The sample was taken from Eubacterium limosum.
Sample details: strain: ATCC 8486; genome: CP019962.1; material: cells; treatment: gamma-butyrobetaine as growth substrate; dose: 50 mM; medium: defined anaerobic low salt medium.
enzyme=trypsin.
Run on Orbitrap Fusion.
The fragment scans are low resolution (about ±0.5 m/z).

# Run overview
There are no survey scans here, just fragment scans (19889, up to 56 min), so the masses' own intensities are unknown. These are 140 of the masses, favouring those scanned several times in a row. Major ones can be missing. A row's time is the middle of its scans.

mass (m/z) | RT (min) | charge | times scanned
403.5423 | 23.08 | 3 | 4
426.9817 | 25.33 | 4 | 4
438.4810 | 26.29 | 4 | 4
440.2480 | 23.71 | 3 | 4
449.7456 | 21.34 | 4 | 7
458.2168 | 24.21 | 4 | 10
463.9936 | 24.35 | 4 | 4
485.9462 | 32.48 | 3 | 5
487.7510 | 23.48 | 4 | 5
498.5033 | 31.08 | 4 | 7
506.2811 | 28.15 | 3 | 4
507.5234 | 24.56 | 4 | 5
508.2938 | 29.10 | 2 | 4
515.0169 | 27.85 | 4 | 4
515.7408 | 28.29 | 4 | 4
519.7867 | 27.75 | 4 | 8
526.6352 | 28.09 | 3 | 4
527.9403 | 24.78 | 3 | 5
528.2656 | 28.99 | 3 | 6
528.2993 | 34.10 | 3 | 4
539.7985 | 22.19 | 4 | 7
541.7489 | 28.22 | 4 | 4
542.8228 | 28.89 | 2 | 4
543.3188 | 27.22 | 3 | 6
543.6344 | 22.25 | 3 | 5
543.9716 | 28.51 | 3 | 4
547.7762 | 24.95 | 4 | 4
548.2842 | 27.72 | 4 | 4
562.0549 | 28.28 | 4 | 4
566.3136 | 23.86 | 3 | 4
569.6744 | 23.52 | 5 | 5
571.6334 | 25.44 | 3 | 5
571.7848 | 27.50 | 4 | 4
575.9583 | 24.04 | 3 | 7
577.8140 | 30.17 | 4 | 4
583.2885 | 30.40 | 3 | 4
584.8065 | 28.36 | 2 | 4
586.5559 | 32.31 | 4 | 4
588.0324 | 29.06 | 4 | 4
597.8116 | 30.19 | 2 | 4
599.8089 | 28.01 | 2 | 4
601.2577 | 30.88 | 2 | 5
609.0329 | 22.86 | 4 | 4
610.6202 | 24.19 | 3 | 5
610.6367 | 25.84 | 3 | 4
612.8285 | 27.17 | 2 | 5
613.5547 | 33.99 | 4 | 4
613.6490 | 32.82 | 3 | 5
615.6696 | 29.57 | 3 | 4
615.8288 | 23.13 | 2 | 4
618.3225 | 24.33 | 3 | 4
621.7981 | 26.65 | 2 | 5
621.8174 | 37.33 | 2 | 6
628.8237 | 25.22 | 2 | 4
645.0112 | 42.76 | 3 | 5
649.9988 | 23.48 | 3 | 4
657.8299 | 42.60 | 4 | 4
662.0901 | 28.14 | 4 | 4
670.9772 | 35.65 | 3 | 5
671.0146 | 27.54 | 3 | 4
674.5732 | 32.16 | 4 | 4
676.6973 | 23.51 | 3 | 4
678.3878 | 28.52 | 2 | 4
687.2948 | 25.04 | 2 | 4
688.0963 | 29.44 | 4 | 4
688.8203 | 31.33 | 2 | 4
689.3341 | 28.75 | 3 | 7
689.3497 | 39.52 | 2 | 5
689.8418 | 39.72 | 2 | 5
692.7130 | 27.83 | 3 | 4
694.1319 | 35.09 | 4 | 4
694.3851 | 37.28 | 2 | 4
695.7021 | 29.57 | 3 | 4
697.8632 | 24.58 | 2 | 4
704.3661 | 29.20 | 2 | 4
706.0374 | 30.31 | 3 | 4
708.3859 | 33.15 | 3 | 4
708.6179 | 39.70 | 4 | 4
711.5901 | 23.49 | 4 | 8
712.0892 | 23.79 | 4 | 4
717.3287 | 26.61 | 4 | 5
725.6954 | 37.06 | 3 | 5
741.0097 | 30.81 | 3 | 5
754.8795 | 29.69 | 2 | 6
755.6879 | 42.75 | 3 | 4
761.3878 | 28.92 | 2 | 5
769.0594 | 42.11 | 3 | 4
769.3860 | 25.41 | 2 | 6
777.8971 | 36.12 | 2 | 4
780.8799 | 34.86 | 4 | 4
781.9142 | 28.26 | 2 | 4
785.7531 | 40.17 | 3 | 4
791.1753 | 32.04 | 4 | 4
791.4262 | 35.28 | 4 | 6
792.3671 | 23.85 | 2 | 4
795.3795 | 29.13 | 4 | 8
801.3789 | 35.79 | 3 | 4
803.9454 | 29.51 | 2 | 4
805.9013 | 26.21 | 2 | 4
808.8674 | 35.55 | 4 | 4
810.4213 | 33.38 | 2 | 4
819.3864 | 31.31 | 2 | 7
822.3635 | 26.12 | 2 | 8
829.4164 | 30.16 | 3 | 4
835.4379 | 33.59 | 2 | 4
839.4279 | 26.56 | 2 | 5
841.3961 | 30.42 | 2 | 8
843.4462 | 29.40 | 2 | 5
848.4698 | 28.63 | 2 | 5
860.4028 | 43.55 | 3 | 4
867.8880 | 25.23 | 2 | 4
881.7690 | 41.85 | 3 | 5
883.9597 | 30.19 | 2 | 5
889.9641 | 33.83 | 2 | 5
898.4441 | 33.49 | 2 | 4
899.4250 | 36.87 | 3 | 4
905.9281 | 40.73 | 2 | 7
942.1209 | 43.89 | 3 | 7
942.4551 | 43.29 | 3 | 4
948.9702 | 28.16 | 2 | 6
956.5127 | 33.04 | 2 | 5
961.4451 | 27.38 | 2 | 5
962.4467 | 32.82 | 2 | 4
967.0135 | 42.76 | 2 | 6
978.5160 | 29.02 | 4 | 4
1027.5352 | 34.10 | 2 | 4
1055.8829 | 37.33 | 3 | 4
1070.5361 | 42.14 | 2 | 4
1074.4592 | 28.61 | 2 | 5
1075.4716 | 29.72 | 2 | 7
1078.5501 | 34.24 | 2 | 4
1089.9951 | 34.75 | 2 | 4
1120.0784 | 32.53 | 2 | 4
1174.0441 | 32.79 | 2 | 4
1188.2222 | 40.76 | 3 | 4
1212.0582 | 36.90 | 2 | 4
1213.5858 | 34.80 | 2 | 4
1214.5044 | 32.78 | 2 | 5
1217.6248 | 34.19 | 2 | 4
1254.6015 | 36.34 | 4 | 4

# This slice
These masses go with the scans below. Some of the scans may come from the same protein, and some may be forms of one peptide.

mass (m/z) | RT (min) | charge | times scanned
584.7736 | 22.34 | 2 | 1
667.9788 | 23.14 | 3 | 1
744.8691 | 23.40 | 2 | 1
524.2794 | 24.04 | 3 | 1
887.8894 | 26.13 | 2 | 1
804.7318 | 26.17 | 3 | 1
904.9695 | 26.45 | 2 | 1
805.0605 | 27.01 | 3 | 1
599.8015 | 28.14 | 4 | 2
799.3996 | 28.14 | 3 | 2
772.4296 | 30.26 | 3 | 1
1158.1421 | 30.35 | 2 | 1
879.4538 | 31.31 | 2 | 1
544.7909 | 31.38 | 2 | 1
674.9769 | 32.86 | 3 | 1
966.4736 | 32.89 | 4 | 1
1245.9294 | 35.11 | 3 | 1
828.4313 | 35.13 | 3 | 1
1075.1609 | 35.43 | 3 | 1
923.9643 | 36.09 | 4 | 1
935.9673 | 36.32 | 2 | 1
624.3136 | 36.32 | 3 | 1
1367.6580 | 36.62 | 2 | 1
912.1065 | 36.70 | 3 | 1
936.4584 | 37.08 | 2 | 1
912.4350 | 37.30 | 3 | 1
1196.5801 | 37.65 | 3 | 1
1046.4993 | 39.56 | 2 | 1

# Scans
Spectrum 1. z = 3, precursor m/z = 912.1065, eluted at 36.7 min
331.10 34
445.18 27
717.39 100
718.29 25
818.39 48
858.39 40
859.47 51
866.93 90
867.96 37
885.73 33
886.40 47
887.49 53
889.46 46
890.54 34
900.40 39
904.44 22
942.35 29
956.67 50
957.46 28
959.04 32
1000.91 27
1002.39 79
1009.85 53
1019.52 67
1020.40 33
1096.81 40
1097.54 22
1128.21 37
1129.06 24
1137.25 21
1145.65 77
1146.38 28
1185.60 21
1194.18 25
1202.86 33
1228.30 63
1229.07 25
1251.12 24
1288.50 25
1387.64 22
Assigned peaks: y7+ = 717.39 | b16++ = 866.93 | y10+ = 1002.39 | b22++ = 1145.65 | b9+ = 1019.52 | b19++ = 1009.85 | y8+ = 818.39 | b8-H2O+ = 886.40 | y9+ = 889.46 | y17++ = 858.39 | y3+ = 331.10 | y9+ isotope = 890.54 | b23++ = 1202.86 | b9+ isotope = 1020.40 | b18++ = 959.04 | b19-H2O++ or b19-NH3++ = 1000.91 | y4+ or b4-NH3+ = 445.18 | y7+ isotope = 718.29 | b12+ = 1288.50 | b24++ = 1251.12 | b8+ = 904.44 | y22++ = 1137.25
What it could be:
#1 NFSIDDLVDPTAC(cam)ANVLATGNTNPSK (prob. 90%)
Source protein: Peptidoglycan DD-metalloendopeptidase family protein (B2M23_13030, A0AAC9W375)

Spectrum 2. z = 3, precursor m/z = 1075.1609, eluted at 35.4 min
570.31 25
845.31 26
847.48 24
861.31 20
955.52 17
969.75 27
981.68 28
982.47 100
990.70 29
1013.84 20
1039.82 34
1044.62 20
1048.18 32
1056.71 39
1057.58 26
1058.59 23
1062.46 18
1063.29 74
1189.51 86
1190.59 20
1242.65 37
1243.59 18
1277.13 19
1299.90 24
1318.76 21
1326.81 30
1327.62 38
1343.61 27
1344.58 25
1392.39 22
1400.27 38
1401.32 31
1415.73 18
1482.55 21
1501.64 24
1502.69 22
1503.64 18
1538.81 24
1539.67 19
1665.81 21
Assigned peaks: y20++ = 1189.51 | b24++ = 1400.27 | y10+ = 1242.65 | b18++ = 1048.18 | b23++ = 1326.81 | b17++ = 990.70 | y11+ = 1343.61 | b7+ = 845.31 | y4+ = 570.31 | y11+ isotope = 1344.58 | y13+ = 1501.64 | y13+ isotope = 1502.69 | b14++ = 861.31 | b22++ = 1277.13 | y10+ isotope = 1243.59 | y16++ = 955.52
What it could be:
#1 QHMLDGYPELQNMYSATDDNTQVFYLK via the M+2 peak (prob. 80%)
#2 QHMLDGYPELQNMYSATDDN(deam)TQVFYLK via the M+1 peak (prob. 5%)
Source protein: NimC/NimA family protein (B2M23_18960, A0AAC9QWQ9)

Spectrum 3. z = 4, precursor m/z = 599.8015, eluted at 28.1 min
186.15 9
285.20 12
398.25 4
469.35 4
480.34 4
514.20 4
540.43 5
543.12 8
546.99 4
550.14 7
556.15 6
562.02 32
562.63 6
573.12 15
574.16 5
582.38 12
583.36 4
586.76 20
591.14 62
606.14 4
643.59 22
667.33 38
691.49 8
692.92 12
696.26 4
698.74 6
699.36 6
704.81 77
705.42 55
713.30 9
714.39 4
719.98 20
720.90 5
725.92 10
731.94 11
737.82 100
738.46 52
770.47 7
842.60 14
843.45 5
Assigned peaks: y21+++ = 737.82 | y20+++ = 704.81 | y10++ = 591.14 | y19+++ = 667.33 | y16+++ = 562.02 | y18+++ = 643.59 | y13++ = 719.98 | y16++ = 842.60 | b6+ = 582.38 | b3+ = 285.20 | b2+ = 186.15 | b7+ = 713.30 | y15+++ = 543.12 | y12++ = 691.49 | y9++ = 540.43 | b4+ = 398.25 | b5+ = 469.35 | b6+ isotope = 583.36 | b7+ isotope = 714.39
What it could be:
#1 GQVIALMGSTGNSTGPHSHFEIR (prob. 99%)
Source protein: Peptidoglycan DD-metalloendopeptidase family protein (B2M23_13030, A0AAC9W375)

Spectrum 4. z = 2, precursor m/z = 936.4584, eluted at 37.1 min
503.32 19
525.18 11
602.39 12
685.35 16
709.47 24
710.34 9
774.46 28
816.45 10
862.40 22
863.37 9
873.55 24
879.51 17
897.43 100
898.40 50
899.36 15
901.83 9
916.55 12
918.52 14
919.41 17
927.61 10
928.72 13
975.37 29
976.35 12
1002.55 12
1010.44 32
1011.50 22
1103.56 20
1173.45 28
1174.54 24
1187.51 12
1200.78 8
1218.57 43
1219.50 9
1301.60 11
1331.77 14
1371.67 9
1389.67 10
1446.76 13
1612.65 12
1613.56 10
Assigned peaks: y7+ = 897.43 | y7+ isotope = 898.40 | y8+ = 1010.44 | b8+ = 975.37 | y9+ = 1173.45 | y9+ isotope = 1174.54 | b7+ = 862.40 | y8+ isotope = 1011.50 | y5+ = 685.35 | b8+ isotope = 976.35 | b13+ = 1612.65 | b10+ = 1187.51 | y10+ = 1301.60 | p-H2O++ = 927.61 | b13+ isotope = 1613.56 | b7+ isotope = 863.37
What it could be:
#1 IN(deam)DVQQYLPDYFDIK (prob. 55%)
#2 INDVQ(deam)QYLPDYFDIK (prob. 40%)
Source protein: Peptidoglycan DD-metalloendopeptidase family protein (B2M23_13030, A0AAC9W375)

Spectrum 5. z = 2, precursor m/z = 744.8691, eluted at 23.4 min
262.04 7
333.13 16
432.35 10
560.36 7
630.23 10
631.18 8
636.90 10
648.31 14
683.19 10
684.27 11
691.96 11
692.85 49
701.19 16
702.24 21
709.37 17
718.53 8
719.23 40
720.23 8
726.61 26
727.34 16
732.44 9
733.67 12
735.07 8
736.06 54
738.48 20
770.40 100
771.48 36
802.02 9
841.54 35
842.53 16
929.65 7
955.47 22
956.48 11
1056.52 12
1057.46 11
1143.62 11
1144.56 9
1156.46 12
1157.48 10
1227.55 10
Assigned peaks: y7+ = 770.40 | p-H2O++ = 736.06 | b7+ = 719.23 | y7+ isotope = 771.48 | y8+ = 841.54 | y9+ = 955.47 | b7-NH3+ = 702.24 | y8+ isotope = 842.53 | b7-H2O+ = 701.19 | y3+ = 333.13 | b6+ = 648.31 | y10+ = 1056.52 | b11+ = 1156.46 | y11+ = 1143.62 | y9+ isotope = 956.48 | b10+ = 1057.46 | y4+ = 432.35 | b11+ isotope = 1157.48 | b12+ = 1227.55 | y12++ = 636.90 | b6-H2O+ = 630.23 | y11+ isotope = 1144.56 | b7+ isotope = 720.23 | y2+ = 262.04 | y5+ = 560.36
What it could be:
#1 SEESTNAPIQVASR (prob. 99%)
Source protein: Peptidoglycan DD-metalloendopeptidase family protein (B2M23_13030, A0AAC9W375)

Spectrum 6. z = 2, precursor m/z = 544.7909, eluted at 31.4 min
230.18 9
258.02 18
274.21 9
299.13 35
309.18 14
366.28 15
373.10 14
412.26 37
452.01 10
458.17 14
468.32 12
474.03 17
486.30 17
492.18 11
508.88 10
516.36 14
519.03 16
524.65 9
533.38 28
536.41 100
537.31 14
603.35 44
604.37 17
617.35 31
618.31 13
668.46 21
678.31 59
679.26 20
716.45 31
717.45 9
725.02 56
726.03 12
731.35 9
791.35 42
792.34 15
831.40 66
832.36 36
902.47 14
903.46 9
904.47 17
Assigned peaks: y7+ = 831.40 | y5+ = 603.35 | y7+ isotope = 832.36 | y6+ = 716.45 | b2+ = 258.02 | y5+ isotope = 604.37 | b4+ = 486.30 | y8+ = 902.47 | y4+ = 516.36 | b3+ = 373.10 | b4-H2O+ = 468.32 | y8++ = 452.01 | y6+ isotope = 717.45 | a2+ = 230.18 | y2+ = 274.21 | y8+ isotope = 903.46
What it could be:
#1 WADISEIVR (prob. 99%)
Source protein: Methylenetetrahydrofolate reductase (B2M23_18520, A0AAC9QX94)

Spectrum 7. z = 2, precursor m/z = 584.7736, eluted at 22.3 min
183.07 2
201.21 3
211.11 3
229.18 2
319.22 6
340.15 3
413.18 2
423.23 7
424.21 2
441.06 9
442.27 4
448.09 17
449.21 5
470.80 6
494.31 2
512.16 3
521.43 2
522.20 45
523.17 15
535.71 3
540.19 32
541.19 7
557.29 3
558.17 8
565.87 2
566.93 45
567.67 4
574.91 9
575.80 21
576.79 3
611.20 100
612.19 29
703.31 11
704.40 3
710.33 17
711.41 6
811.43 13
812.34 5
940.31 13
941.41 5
Assigned peaks: y5+ = 611.20 | b5-H2O+ = 540.19 | y5+ isotope = 612.19 | p-H2O++ = 575.80 | y4+ = 448.09 | y6+ = 710.33 | y7+ = 811.43 | y8+ = 940.31 | b6-H2O+ = 703.31 | b4-H2O+ = 441.06 | b5+ = 558.17 | b5-H2O+ isotope = 541.19 | y6+ isotope = 711.41 | y3+ = 319.22 | y8++ = 470.80 | y4+ isotope = 449.21 | y8+ isotope = 941.41 | y7+ isotope = 812.34 | b2-H2O+ = 211.11 | b3-H2O+ = 340.15 | b6-H2O+ isotope = 704.40 | a2+ = 201.21 | b2+ = 229.18
What it could be:
#1 EVETVYEDGK (prob. 99%)
Source protein: Peptidoglycan DD-metalloendopeptidase family protein (B2M23_13030, A0AAC9W375)

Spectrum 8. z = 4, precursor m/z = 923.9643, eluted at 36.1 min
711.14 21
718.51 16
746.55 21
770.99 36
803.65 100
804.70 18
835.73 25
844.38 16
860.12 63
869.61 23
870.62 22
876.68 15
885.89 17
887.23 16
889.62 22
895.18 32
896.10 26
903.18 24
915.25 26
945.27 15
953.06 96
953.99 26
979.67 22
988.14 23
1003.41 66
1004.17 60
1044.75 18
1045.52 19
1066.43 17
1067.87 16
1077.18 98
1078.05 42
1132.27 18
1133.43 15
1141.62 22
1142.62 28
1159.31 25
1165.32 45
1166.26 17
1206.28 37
Assigned peaks: y15++ = 803.65 | y20++ = 1077.18 | y19++ = 1003.41 | y16++ = 860.12 | y31+++ = 1165.32 | y22++ = 1206.28 | b13++ = 770.99 | b15++ or y17++ = 895.18 | b17++ = 988.14 | y21++ = 1141.62 | y14++ = 746.55 | y13++ = 711.14 | b9+ = 1066.43 | b14++ = 844.38 | y24+++ = 876.68
What it could be:
#1 SITFNKPMFSEEEFTDALNAQDLQVGVHGVQLK (prob. 90%)
Source protein: Peptidoglycan DD-metalloendopeptidase family protein (B2M23_13030, A0AAC9W375)

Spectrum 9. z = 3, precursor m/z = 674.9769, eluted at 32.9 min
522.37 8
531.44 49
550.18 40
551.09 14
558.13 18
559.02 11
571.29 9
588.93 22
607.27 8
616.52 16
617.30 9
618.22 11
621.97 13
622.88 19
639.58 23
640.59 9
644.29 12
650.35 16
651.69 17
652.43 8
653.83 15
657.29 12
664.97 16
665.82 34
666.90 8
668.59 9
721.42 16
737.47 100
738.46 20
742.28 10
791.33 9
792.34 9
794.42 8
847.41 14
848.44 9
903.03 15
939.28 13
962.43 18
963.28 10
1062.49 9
Assigned peaks: y15++ = 737.47 | y11++ = 531.44 | b5+ = 550.18 | y12++ = 588.93 | b9+ = 962.43 | y7+ = 721.42 | b12++ = 616.52 | y6+ = 650.35 | b8+ = 847.41 | b5+ isotope = 551.09 | b9+ isotope = 963.28 | b8+ isotope = 848.44 | b12-H2O++ = 607.27 | b16++ = 794.42
What it could be:
#1 MAEAFPAEDPGDAADVFAAK (prob. 90%)
Source protein: Zinc-ribbon domain-containing protein (PTZ04_06055, A0ABT5ULK7)

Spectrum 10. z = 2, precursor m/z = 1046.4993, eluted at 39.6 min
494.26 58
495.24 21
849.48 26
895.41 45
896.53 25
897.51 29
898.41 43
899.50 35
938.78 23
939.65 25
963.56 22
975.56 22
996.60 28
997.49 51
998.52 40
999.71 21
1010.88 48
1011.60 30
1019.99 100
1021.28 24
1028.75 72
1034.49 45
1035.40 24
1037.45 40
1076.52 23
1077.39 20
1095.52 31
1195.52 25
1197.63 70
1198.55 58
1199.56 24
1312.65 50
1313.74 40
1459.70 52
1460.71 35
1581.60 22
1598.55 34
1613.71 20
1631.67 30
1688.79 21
Assigned peaks: y10+ = 1197.63 | y4+ = 494.26 | y10+ isotope = 1198.55 | y12+ = 1459.70 | y11+ = 1312.65 | y16++ or b10+ = 895.41 | y9+ = 1034.49 | y11+ isotope = 1313.74 | p-H2O++ = 1037.45 | y12+ isotope = 1460.71 | b16+ = 1598.55 | y14+ = 1631.67 | y7+ = 849.48 | y9+ isotope = 1035.40 | y17++ = 938.78 | y8+ = 963.56 | b16-NH3+ = 1581.60 | y4+ isotope = 495.24 | y15+ = 1688.79 | y14-H2O+ = 1613.71
What it could be:
#1 GSASTGGDFDYANELISFIK (prob. 99%)
Source protein: Methylenetetrahydrofolate reductase (B2M23_18520, A0AAC9QX94)

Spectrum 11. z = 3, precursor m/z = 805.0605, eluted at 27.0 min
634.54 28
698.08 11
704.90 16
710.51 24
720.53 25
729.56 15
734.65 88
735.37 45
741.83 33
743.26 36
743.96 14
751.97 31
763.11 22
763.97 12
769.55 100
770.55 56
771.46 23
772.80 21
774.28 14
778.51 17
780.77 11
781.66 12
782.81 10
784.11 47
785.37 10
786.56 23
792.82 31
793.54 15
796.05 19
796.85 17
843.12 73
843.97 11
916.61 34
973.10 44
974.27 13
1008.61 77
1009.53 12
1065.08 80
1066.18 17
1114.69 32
Assigned peaks: y20++ = 1065.08 | y19++ = 1008.61 | y16++ = 843.12 | y18++ = 973.10 | y17++ = 916.61 | y21++ = 1114.69 | y11++ = 634.54 | y13++ = 720.53 | y20+++ = 710.51 | b8+ = 786.56 | b7+ = 729.56
What it could be:
#1 GQVIALM(ox)GSTGN(deam)STGPHSHFEIR (prob. 75%)
Source protein: Peptidoglycan DD-metalloendopeptidase family protein (B2M23_13030, A0AAC9W375), if the peptide is right

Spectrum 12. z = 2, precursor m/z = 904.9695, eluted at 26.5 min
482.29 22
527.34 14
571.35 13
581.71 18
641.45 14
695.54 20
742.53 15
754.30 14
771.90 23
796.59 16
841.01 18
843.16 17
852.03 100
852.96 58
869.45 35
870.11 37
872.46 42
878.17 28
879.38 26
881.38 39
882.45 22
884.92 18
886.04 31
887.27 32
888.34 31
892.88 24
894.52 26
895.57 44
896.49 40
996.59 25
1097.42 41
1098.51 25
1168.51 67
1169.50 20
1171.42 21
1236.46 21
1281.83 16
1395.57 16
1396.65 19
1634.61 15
Assigned peaks: y11+ = 1168.51 | p-H2O++ = 895.57 | y10+ = 1097.42 | y8+ = 881.38 | y10+ isotope = 1098.51 | y9+ = 996.59 | y8+ isotope = 882.45 | y4+ = 482.29 | y11+ isotope = 1169.50 | y12+ = 1281.83 | y13+ = 1395.57 | b16+ = 1634.61 | b6+ or y12++ = 641.45
What it could be:
#1 NLSVNIATDQGDVHAVR (prob. 99%)
Source protein: ABC transporter ATP-binding protein (B2M23_02595, A0AAC9W220)

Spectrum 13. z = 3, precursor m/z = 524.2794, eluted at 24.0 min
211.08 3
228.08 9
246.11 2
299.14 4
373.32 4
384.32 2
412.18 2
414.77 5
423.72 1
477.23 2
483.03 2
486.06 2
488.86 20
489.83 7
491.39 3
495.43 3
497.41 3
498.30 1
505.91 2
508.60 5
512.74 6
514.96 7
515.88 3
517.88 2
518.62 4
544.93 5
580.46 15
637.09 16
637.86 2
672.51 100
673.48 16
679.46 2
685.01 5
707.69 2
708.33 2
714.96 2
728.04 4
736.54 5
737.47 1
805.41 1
Assigned peaks: y12++ = 672.51 | y11++ = 637.09 | y10++ = 580.46 | b2+ = 228.08 | y9++ = 544.93 | y13++ = 736.54 | y6++ = 373.32 | b3+ = 299.14 | b2-NH3+ = 211.08 | y8++ = 495.43
What it could be:
#1 VQAIAVEDDRVEAR (prob. 99%)
Source protein: NimC/NimA family protein (B2M23_18960, A0AAC9QWQ9)

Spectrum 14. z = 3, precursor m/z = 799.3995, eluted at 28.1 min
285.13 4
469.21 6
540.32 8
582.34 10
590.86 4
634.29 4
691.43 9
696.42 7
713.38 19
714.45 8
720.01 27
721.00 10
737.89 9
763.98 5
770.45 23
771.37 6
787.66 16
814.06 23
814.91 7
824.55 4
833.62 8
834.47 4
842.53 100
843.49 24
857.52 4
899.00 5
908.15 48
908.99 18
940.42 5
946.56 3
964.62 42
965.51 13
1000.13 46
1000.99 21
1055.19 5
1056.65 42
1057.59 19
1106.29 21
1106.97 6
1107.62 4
Same neutral mass as scan 3, at another charge and at about the same time. Recurring here: that scan's b6+, b7+, y9++, y10++, y12++, y13++, y16++ and y21+++.
Assigned peaks: y16++ = 842.53 | y17++ = 908.15 | y19++ = 1000.13 | y20++ = 1056.65 | y18++ = 964.62 | y13++ = 720.01 | y15++ = 814.06 | b8+ or y14++ = 770.45 | y21++ = 1106.29 | b7+ = 713.38 | b6+ = 582.34 | y21+++ = 737.89 | y12++ = 691.43 | y16-H2O++ = 833.62 | y9++ = 540.32 | b7+ isotope = 714.45 | b7-NH3+ = 696.42 | b5+ = 469.21 | b10-H2O+ = 940.42 | b21++ = 1055.19 | y17-H2O++ = 899.00 | y10++ = 590.86 | y11++ = 634.29 | b3+ = 285.13 | b9+ = 857.52
What it could be:
#1 GQVIALMGSTGNSTGPHSHFEIR (prob. 99%)
Source protein: Peptidoglycan DD-metalloendopeptidase family protein (B2M23_13030, A0AAC9W375)

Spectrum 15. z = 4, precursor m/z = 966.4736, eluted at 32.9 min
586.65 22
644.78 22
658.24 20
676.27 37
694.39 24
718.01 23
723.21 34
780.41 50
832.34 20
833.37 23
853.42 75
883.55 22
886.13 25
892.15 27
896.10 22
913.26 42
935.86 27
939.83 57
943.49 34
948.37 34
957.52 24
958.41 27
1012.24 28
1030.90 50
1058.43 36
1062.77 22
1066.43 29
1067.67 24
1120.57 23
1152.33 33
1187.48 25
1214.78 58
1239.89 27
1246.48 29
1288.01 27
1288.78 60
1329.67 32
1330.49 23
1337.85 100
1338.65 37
Assigned peaks: b23++ = 1337.85 | y12+ = 1288.78 | b13++ = 780.41 | y6+ = 676.27 | b9+ = 1058.43 | b12++ = 723.21 | y21++ = 1152.33 | b18++ = 1066.43 | b22++ = 1288.01 | b15++ = 886.13 | b10+ = 1187.48 | y13++ = 694.39 | y12++ = 644.78 | y6-H2O+ or b11++ = 658.24 | y8+ = 832.34
What it could be:
#1 KEDIPFQTVEQEDPNVYVDQTVVTQQGVN(deam)GELDK (prob. 80%)
Source protein: Peptidoglycan DD-metalloendopeptidase family protein (B2M23_13030, A0AAC9W375), if the peptide is right

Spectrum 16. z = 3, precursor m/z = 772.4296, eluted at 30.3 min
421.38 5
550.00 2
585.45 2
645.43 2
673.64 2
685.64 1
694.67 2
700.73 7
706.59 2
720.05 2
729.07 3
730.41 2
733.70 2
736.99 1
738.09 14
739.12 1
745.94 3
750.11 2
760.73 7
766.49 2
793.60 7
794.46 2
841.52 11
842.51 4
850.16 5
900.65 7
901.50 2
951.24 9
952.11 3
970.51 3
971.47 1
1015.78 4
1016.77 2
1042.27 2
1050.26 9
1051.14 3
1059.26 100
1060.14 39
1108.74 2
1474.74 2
Assigned peaks: y20++ = 1059.26 | b14++ = 738.09 | y8+ = 841.52 | y18++ = 951.24 | y20-H2O++ = 1050.26 | y15++ = 793.60 | y17++ = 900.65 | y8++ = 421.38 | y16++ = 850.16 | y19++ = 1015.78 | y8+ isotope = 842.51 | y9+ = 970.51 | b14-H2O++ = 729.07 | y14++ = 750.11 | y21++ = 1108.74 | b13++ = 673.64 | b14+ = 1474.74 | b7+ = 730.41 | y9+ isotope = 971.47
What it could be:
#1 VVSETTLSETVAKEPVAQIVSK (prob. 99%)
Source protein: Peptidoglycan DD-metalloendopeptidase family protein (B2M23_13030, A0AAC9W375)

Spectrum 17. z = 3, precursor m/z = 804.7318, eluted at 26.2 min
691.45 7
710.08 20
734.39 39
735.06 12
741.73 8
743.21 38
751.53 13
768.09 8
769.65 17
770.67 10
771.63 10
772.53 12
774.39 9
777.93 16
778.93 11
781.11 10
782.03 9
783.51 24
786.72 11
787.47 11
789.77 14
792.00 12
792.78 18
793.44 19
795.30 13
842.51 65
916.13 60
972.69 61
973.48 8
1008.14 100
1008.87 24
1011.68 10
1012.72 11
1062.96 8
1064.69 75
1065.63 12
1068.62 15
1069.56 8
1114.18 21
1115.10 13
Against scan 3, the neutral mass is about 16.00 Da heavier. The peaks in common include scan 3's y12++ and y16++. Shifted by that mass, divided by the ion's charge: that scan's y21+++ to 743.21.
Assigned peaks: y19++ = 1008.14 | y20++ = 1064.69 | y16++ = 842.51 | y18++ = 972.69 | y17++ = 916.13 | y21+++ = 743.21 | y21++ = 1114.18 | b21++ = 1062.96 | y12++ = 691.45
What it could be:
#1 GQVIALM(ox)GSTGNSTGPHSHFEIR (prob. 90%)
Source protein: Peptidoglycan DD-metalloendopeptidase family protein (B2M23_13030, A0AAC9W375)

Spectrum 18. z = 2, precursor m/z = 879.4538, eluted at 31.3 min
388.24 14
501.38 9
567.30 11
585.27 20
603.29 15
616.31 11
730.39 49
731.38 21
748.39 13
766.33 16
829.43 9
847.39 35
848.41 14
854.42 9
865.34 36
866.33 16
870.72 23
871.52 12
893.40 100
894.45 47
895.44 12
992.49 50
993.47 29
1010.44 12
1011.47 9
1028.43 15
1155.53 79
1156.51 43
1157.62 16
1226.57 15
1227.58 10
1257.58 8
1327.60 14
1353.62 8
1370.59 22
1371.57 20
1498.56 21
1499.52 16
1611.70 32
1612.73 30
Assigned peaks: y7+ = 893.40 | y9+ = 1155.53 | y8+ = 992.49 | y6+ = 730.39 | y7+ isotope = 894.45 | y9+ isotope = 1156.51 | b8+ = 865.34 | b8-H2O+ = 847.39 | b14+ = 1611.70 | b14+ isotope = 1612.73 | y8+ isotope = 993.47 | p-H2O++ = 870.72 | b12+ = 1370.59 | b13+ = 1498.56 | y6+ isotope = 731.38 | b6-H2O+ = 585.27 | b12+ isotope = 1371.57 | b7+ = 766.33 | b13+ isotope = 1499.52 | b8+ isotope = 866.33 | b9+ = 1028.43 | y10+ = 1226.57 | b6+ = 603.29 | b8-H2O+ isotope = 848.41 | y11+ = 1327.60 | y3+ = 388.24 | b7-H2O+ = 748.39 | b9-H2O+ = 1010.44 | y5+ = 616.31 | y10+ isotope = 1227.58 | b9-H2O+ isotope = 1011.47 | y4+ = 501.38 | b12-NH3+ = 1353.62 | b11+ = 1257.58
What it could be:
#1 TSIETAYVYNDIQIK (prob. 99%)
Source protein: Peptidoglycan DD-metalloendopeptidase family protein (B2M23_13030, A0AAC9W375)

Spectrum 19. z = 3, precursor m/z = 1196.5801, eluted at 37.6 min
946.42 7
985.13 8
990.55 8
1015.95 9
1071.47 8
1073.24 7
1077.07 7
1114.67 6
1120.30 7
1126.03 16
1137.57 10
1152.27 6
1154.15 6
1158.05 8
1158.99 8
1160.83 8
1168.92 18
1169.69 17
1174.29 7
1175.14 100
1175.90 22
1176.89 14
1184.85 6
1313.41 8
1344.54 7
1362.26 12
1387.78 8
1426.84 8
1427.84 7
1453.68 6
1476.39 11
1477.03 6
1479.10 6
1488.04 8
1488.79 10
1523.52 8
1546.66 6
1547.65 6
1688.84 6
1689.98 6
Assigned peaks: none
What it could be: no peptide assigned

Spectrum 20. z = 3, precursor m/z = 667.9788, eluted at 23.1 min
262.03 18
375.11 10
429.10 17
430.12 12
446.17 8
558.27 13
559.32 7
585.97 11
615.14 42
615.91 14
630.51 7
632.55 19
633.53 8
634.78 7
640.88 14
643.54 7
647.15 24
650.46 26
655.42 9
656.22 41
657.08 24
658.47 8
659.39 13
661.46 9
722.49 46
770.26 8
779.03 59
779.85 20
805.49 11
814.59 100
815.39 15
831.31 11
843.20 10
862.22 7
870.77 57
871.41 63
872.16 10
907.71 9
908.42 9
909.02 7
Assigned peaks: none
What it could be: unknown

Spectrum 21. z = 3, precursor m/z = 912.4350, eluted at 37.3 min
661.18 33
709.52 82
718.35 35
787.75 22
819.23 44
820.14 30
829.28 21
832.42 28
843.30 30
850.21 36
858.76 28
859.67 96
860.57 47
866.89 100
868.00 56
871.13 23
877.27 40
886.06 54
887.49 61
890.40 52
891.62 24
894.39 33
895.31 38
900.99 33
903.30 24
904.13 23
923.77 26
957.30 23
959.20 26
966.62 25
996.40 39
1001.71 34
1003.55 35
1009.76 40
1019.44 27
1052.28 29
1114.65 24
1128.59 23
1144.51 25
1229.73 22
Assigned peaks: b16++ = 866.89 | y9+ = 890.40 | y8+ = 819.23 | b19++ = 1009.76 | y7+ = 718.35 | y10+ = 1003.55 | y6+ = 661.18 | y8+ isotope = 820.14 | y17++ = 858.76 | b9+ = 1019.44 | b18++ = 959.20 | b17++ = 923.77 | y22-H2O++ = 1128.59
What it could be:
#1 NFSIDDLVDPTAC(cam)ANVLATGNTN(deam)PSK (prob. 50%)
#2 NFSIDDLVDPTAC(cam)ANVLATGN(deam)TNPSK (prob. 35%)
Source protein: Peptidoglycan DD-metalloendopeptidase family protein (B2M23_13030, A0AAC9W375)

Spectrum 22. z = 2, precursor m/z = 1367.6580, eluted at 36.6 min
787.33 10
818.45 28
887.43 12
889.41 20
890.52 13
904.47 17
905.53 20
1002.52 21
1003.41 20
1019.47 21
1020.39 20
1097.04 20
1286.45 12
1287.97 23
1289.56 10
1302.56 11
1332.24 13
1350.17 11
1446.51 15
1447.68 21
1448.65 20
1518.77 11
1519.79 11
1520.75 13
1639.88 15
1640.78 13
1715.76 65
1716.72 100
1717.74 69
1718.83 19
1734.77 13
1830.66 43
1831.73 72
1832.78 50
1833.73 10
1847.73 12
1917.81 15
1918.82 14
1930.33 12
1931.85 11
Same neutral mass as scan 1, in a different charge state and at about the same time. The peaks in common include scan 1's b8+, b9+, y8+, y9+ and y10+.
Assigned peaks: y17+ = 1715.76 | y18+ = 1830.66 | y8+ = 818.45 | y10+ = 1002.52 | b9+ = 1019.47 | b13+ = 1448.65 | y9+ = 889.41 | b8+ = 904.47 | y9+ isotope = 890.52 | b8-NH3+ = 887.43 | b14+ = 1519.79 | b7-H2O+ = 787.33
What it could be:
#1 NFSIDDLVDPTAC(cam)ANVLATGNTNPSK (prob. 90%)
Source protein: Peptidoglycan DD-metalloendopeptidase family protein (B2M23_13030, A0AAC9W375)

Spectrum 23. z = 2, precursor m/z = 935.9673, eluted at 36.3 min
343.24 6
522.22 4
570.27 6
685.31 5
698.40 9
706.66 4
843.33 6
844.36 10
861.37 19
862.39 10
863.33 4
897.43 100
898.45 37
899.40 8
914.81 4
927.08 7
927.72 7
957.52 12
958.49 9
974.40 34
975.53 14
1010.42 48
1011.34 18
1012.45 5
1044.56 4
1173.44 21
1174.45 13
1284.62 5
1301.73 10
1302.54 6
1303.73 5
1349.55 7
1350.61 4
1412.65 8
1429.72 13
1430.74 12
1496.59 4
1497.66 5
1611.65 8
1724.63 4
Assigned peaks: y7+ = 897.43 | y8+ = 1010.42 | y7+ isotope = 898.45 | b8+ = 974.40 | y9+ = 1173.44 | b7+ = 861.37 | y8+ isotope = 1011.34 | b8+ isotope = 975.53 | y9+ isotope = 1174.45 | y11+ = 1429.72 | b8-NH3+ = 957.52 | y11+ isotope = 1430.74 | b7+ isotope = 862.39 | b7-NH3+ = 844.36 | y10+ = 1301.73 | b8-NH3+ isotope = 958.49 | b6+ = 698.40 | b13+ = 1611.65 | y11-NH3+ = 1412.65 | p-H2O++ = 927.08 | b11+ = 1349.55 | y10+ isotope = 1302.54 | b3+ = 343.24 | b5+ = 570.27 | b7-H2O+ = 843.33 | y10-NH3+ = 1284.62 | y5+ = 685.31 | b11+ isotope = 1350.61 | b14+ = 1724.63 | y4+ = 522.22 | b12+ = 1496.59
What it could be:
#1 INDVQQYLPDYFDIK (prob. 99%)
Source protein: Peptidoglycan DD-metalloendopeptidase family protein (B2M23_13030, A0AAC9W375)

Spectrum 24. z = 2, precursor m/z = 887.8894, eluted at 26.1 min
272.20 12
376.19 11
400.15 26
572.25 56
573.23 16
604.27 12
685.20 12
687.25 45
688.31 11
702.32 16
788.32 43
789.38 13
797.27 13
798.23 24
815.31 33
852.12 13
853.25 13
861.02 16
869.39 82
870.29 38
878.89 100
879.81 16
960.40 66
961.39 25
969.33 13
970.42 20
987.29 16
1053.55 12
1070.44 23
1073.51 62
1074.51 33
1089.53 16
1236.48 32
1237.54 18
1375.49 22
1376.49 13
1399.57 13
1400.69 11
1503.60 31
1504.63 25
Assigned peaks: p-H2O++ = 878.89 | y9+ = 960.40 | y10+ = 1073.51 | y5+ = 572.25 | y6+ = 687.25 | y7+ = 788.32 | b6+ = 815.31 | y10+ isotope = 1074.51 | y11+ = 1236.48 | b13+ = 1503.60 | y3+ = 400.15 | y9+ isotope = 961.39 | b13+ isotope = 1504.63 | b6-NH3+ = 798.23 | b9-H2O+ = 1070.44 | b12+ = 1375.49 | b8-NH3+ = 970.42 | y11+ isotope = 1237.54 | b5+ = 702.32 | b8+ = 987.29 | y5+ isotope = 573.23 | b8-H2O+ = 969.33 | y12+ = 1399.57 | b6-H2O+ = 797.27 | y7+ isotope = 789.38 | b12+ isotope = 1376.49 | b5-NH3+ = 685.20 | y2+ = 272.20 | y6+ isotope = 688.31 | b3+ = 376.19 | y12+ isotope = 1400.69
What it could be:
#1 C(cam)NTYYLATTDGDQPR (prob. 99%)
Source protein: NimC/NimA family protein (B2M23_18960, A0AAC9QWQ9)

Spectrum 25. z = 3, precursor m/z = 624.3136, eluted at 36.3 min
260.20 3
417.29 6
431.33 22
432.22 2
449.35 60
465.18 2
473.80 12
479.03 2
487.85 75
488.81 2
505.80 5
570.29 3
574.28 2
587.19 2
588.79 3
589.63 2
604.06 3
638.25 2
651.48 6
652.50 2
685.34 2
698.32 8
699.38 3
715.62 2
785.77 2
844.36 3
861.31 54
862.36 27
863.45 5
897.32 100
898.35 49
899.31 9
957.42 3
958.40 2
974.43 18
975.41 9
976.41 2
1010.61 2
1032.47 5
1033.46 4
Same neutral mass as scan 23, in a different charge state and at about the same time. The peaks in common include scan 23's b5+, b6+, b7+, b8+, y5+, y7+ and y8+.
Assigned peaks: y7+ = 897.32 | b8++ = 487.85 | y7++ = 449.35 | b7+ = 861.31 | y7+ isotope = 898.35 | b7+ isotope = 862.36 | b7++ = 431.33 | b8+ = 974.43 | b8+ isotope = 975.41 | b6+ = 698.32 | y10++ = 651.48 | y8++ = 505.80 | b7-NH3+ = 844.36 | b6+ isotope = 699.38 | b5+ = 570.29 | b8-NH3+ = 957.42 | y2+ = 260.20 | y5+ = 685.34 | b8-NH3+ isotope = 958.40 | y8+ = 1010.61
What it could be:
#1 INDVQQYLPDYFDIK (prob. 99%)
Source protein: Peptidoglycan DD-metalloendopeptidase family protein (B2M23_13030, A0AAC9W375)

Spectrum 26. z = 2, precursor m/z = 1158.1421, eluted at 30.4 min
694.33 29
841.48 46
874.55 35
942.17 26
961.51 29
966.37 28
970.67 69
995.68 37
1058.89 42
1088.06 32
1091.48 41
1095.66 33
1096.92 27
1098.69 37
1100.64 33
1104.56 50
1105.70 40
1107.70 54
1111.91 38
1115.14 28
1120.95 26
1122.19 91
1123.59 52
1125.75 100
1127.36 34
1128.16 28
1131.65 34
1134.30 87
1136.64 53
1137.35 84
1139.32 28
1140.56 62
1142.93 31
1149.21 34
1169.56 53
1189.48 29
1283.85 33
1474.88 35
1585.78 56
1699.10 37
The same neutral mass as scan 16, in a different charge state and at about the same time. Shared peaks include scan 16's b14+, y8+ and y9+.
Assigned peaks: y9+ = 970.67 | y15+ = 1585.78 | y11+ = 1169.56 | y8+ = 841.48 | y10+ = 1098.69 | y16+ = 1699.10 | b14+ = 1474.88 | p-H2O++ = 1149.21 | y18-H2O++ = 942.17
What it could be:
#1 VVSETTLSETVAKEPVAQIVSK (prob. 90%)
Source protein: Peptidoglycan DD-metalloendopeptidase family protein (B2M23_13030, A0AAC9W375)

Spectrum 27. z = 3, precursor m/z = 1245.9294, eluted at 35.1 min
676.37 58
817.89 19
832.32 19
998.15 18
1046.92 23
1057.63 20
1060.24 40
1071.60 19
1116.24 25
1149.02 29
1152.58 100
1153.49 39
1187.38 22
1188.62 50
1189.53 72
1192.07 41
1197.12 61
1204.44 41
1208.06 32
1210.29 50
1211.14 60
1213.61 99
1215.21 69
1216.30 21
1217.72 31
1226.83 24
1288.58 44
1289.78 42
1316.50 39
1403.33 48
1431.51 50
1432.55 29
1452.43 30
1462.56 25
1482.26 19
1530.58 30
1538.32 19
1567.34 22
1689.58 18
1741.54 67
Assigned peaks: none
What it could be: no peptide assigned

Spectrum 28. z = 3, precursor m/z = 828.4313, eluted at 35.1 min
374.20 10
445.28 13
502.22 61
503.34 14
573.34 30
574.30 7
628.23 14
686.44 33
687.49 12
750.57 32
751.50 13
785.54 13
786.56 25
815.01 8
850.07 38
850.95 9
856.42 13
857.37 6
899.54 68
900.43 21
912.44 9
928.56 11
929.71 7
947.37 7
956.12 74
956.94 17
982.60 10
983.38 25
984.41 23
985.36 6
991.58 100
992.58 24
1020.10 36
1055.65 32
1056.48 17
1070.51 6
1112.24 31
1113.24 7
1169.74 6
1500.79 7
Assigned peaks: b20++ = 991.58 | b19++ = 956.12 | b18++ = 899.54 | y5+ = 502.22 | b17++ = 850.07 | b21++ = 1020.10 | y7+ = 686.44 | b22++ = 1055.65 | b15++ = 750.57 | b23++ = 1112.24 | y6+ = 573.34 | y16++ = 786.56 | b10+ = 983.38 | y5+ isotope = 503.34 | b6+ = 628.23 | y4+ = 445.28 | y8+ = 785.54 | y9+ = 856.42 | y7+ isotope = 687.49 | y19++ = 928.56 | b20-H2O++ = 982.60 | y3+ = 374.20 | b9+ = 912.44 | y6+ isotope = 574.30 | y15+ = 1500.79 | b11+ = 1070.51 | y9+ isotope = 857.37
What it could be:
#1 VDGQEVGNLASSDQVQAVIAGAINK (prob. 99%)
Source protein: Peptidoglycan DD-metalloendopeptidase family protein (B2M23_13030, A0AAC9W375)

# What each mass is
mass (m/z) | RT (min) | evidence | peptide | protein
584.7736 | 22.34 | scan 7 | EVETVYEDGK | Peptidoglycan DD-metalloendopeptidase family protein (A0AAC9W375)
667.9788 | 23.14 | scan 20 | unlabelled | -
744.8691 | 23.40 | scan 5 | SEESTNAPIQVASR | Peptidoglycan DD-metalloendopeptidase family protein (A0AAC9W375)
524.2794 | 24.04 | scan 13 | VQAIAVEDDRVEAR | NimC/NimA family protein (A0AAC9QWQ9)
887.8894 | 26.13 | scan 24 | C(cam)NTYYLATTDGDQPR | NimC/NimA family protein (A0AAC9QWQ9)
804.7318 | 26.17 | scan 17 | GQVIALM(ox)GSTGNSTGPHSHFEIR | Peptidoglycan DD-metalloendopeptidase family protein (A0AAC9W375)
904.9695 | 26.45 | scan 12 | NLSVNIATDQGDVHAVR | ABC transporter ATP-binding protein (A0AAC9W220)
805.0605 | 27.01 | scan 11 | GQVIALM(ox)GSTGN(deam)STGPHSHFEIR (uncertain) | Peptidoglycan DD-metalloendopeptidase family protein (A0AAC9W375), if the peptide is right
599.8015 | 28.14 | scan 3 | GQVIALMGSTGNSTGPHSHFEIR | Peptidoglycan DD-metalloendopeptidase family protein (A0AAC9W375)
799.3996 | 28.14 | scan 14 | GQVIALMGSTGNSTGPHSHFEIR | Peptidoglycan DD-metalloendopeptidase family protein (A0AAC9W375)
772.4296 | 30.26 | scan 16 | VVSETTLSETVAKEPVAQIVSK | Peptidoglycan DD-metalloendopeptidase family protein (A0AAC9W375)
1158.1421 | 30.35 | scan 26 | VVSETTLSETVAKEPVAQIVSK | Peptidoglycan DD-metalloendopeptidase family protein (A0AAC9W375)
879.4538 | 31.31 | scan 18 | TSIETAYVYNDIQIK | Peptidoglycan DD-metalloendopeptidase family protein (A0AAC9W375)
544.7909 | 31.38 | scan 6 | WADISEIVR | Methylenetetrahydrofolate reductase (A0AAC9QX94)
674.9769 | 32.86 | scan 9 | MAEAFPAEDPGDAADVFAAK | Zinc-ribbon domain-containing protein (A0ABT5ULK7)
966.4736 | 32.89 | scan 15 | KEDIPFQTVEQEDPNVYVDQTVVTQQGVN(deam)GELDK (uncertain) | Peptidoglycan DD-metalloendopeptidase family protein (A0AAC9W375), if the peptide is right
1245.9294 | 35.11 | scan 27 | unlabelled | -
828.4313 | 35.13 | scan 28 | VDGQEVGNLASSDQVQAVIAGAINK | Peptidoglycan DD-metalloendopeptidase family protein (A0AAC9W375)
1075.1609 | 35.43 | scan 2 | QHMLDGYPELQNMYSATDDNTQVFYLK via the M+2 peak (uncertain) | NimC/NimA family protein (A0AAC9QWQ9)
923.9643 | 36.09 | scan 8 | SITFNKPMFSEEEFTDALNAQDLQVGVHGVQLK | Peptidoglycan DD-metalloendopeptidase family protein (A0AAC9W375)
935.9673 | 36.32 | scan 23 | INDVQQYLPDYFDIK | Peptidoglycan DD-metalloendopeptidase family protein (A0AAC9W375)
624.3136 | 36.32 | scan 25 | INDVQQYLPDYFDIK | Peptidoglycan DD-metalloendopeptidase family protein (A0AAC9W375)
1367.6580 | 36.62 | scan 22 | NFSIDDLVDPTAC(cam)ANVLATGNTNPSK | Peptidoglycan DD-metalloendopeptidase family protein (A0AAC9W375)
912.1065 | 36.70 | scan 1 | NFSIDDLVDPTAC(cam)ANVLATGNTNPSK | Peptidoglycan DD-metalloendopeptidase family protein (A0AAC9W375)
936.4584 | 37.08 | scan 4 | IN(deam)DVQQYLPDYFDIK (site uncertain) | Peptidoglycan DD-metalloendopeptidase family protein (A0AAC9W375)
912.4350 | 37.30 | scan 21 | NFSIDDLVDPTAC(cam)ANVLATGNTN(deam)PSK (site uncertain) | Peptidoglycan DD-metalloendopeptidase family protein (A0AAC9W375)
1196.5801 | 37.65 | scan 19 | unlabelled | -
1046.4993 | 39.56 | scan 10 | GSASTGGDFDYANELISFIK | Methylenetetrahydrofolate reductase (A0AAC9QX94)

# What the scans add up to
- Scans 1, 3, 4, 5, 7, 8, 14, 16, 17, 18, 21, 22, 23, 25, 26 and 28: 9 peptides of Peptidoglycan DD-metalloendopeptidase family protein (B2M23_13030, A0AAC9W375). These scans cover residues 73-87, 89-146, 171-210, 302-333 and 432-469 of its 474 residues. Scans 11 and 15 may belong here too.
- Scans 2, 13 and 24: 3 peptides of NimC/NimA family protein (B2M23_18960, A0AAC9QWQ9). These scans cover residues 11-25 and 72-112 of its 130 residues.
- Scans 6 and 10: 2 peptides of Methylenetetrahydrofolate reductase (B2M23_18520, A0AAC9QX94). These scans cover residues 112-131 and 272-280 of its 285 residues.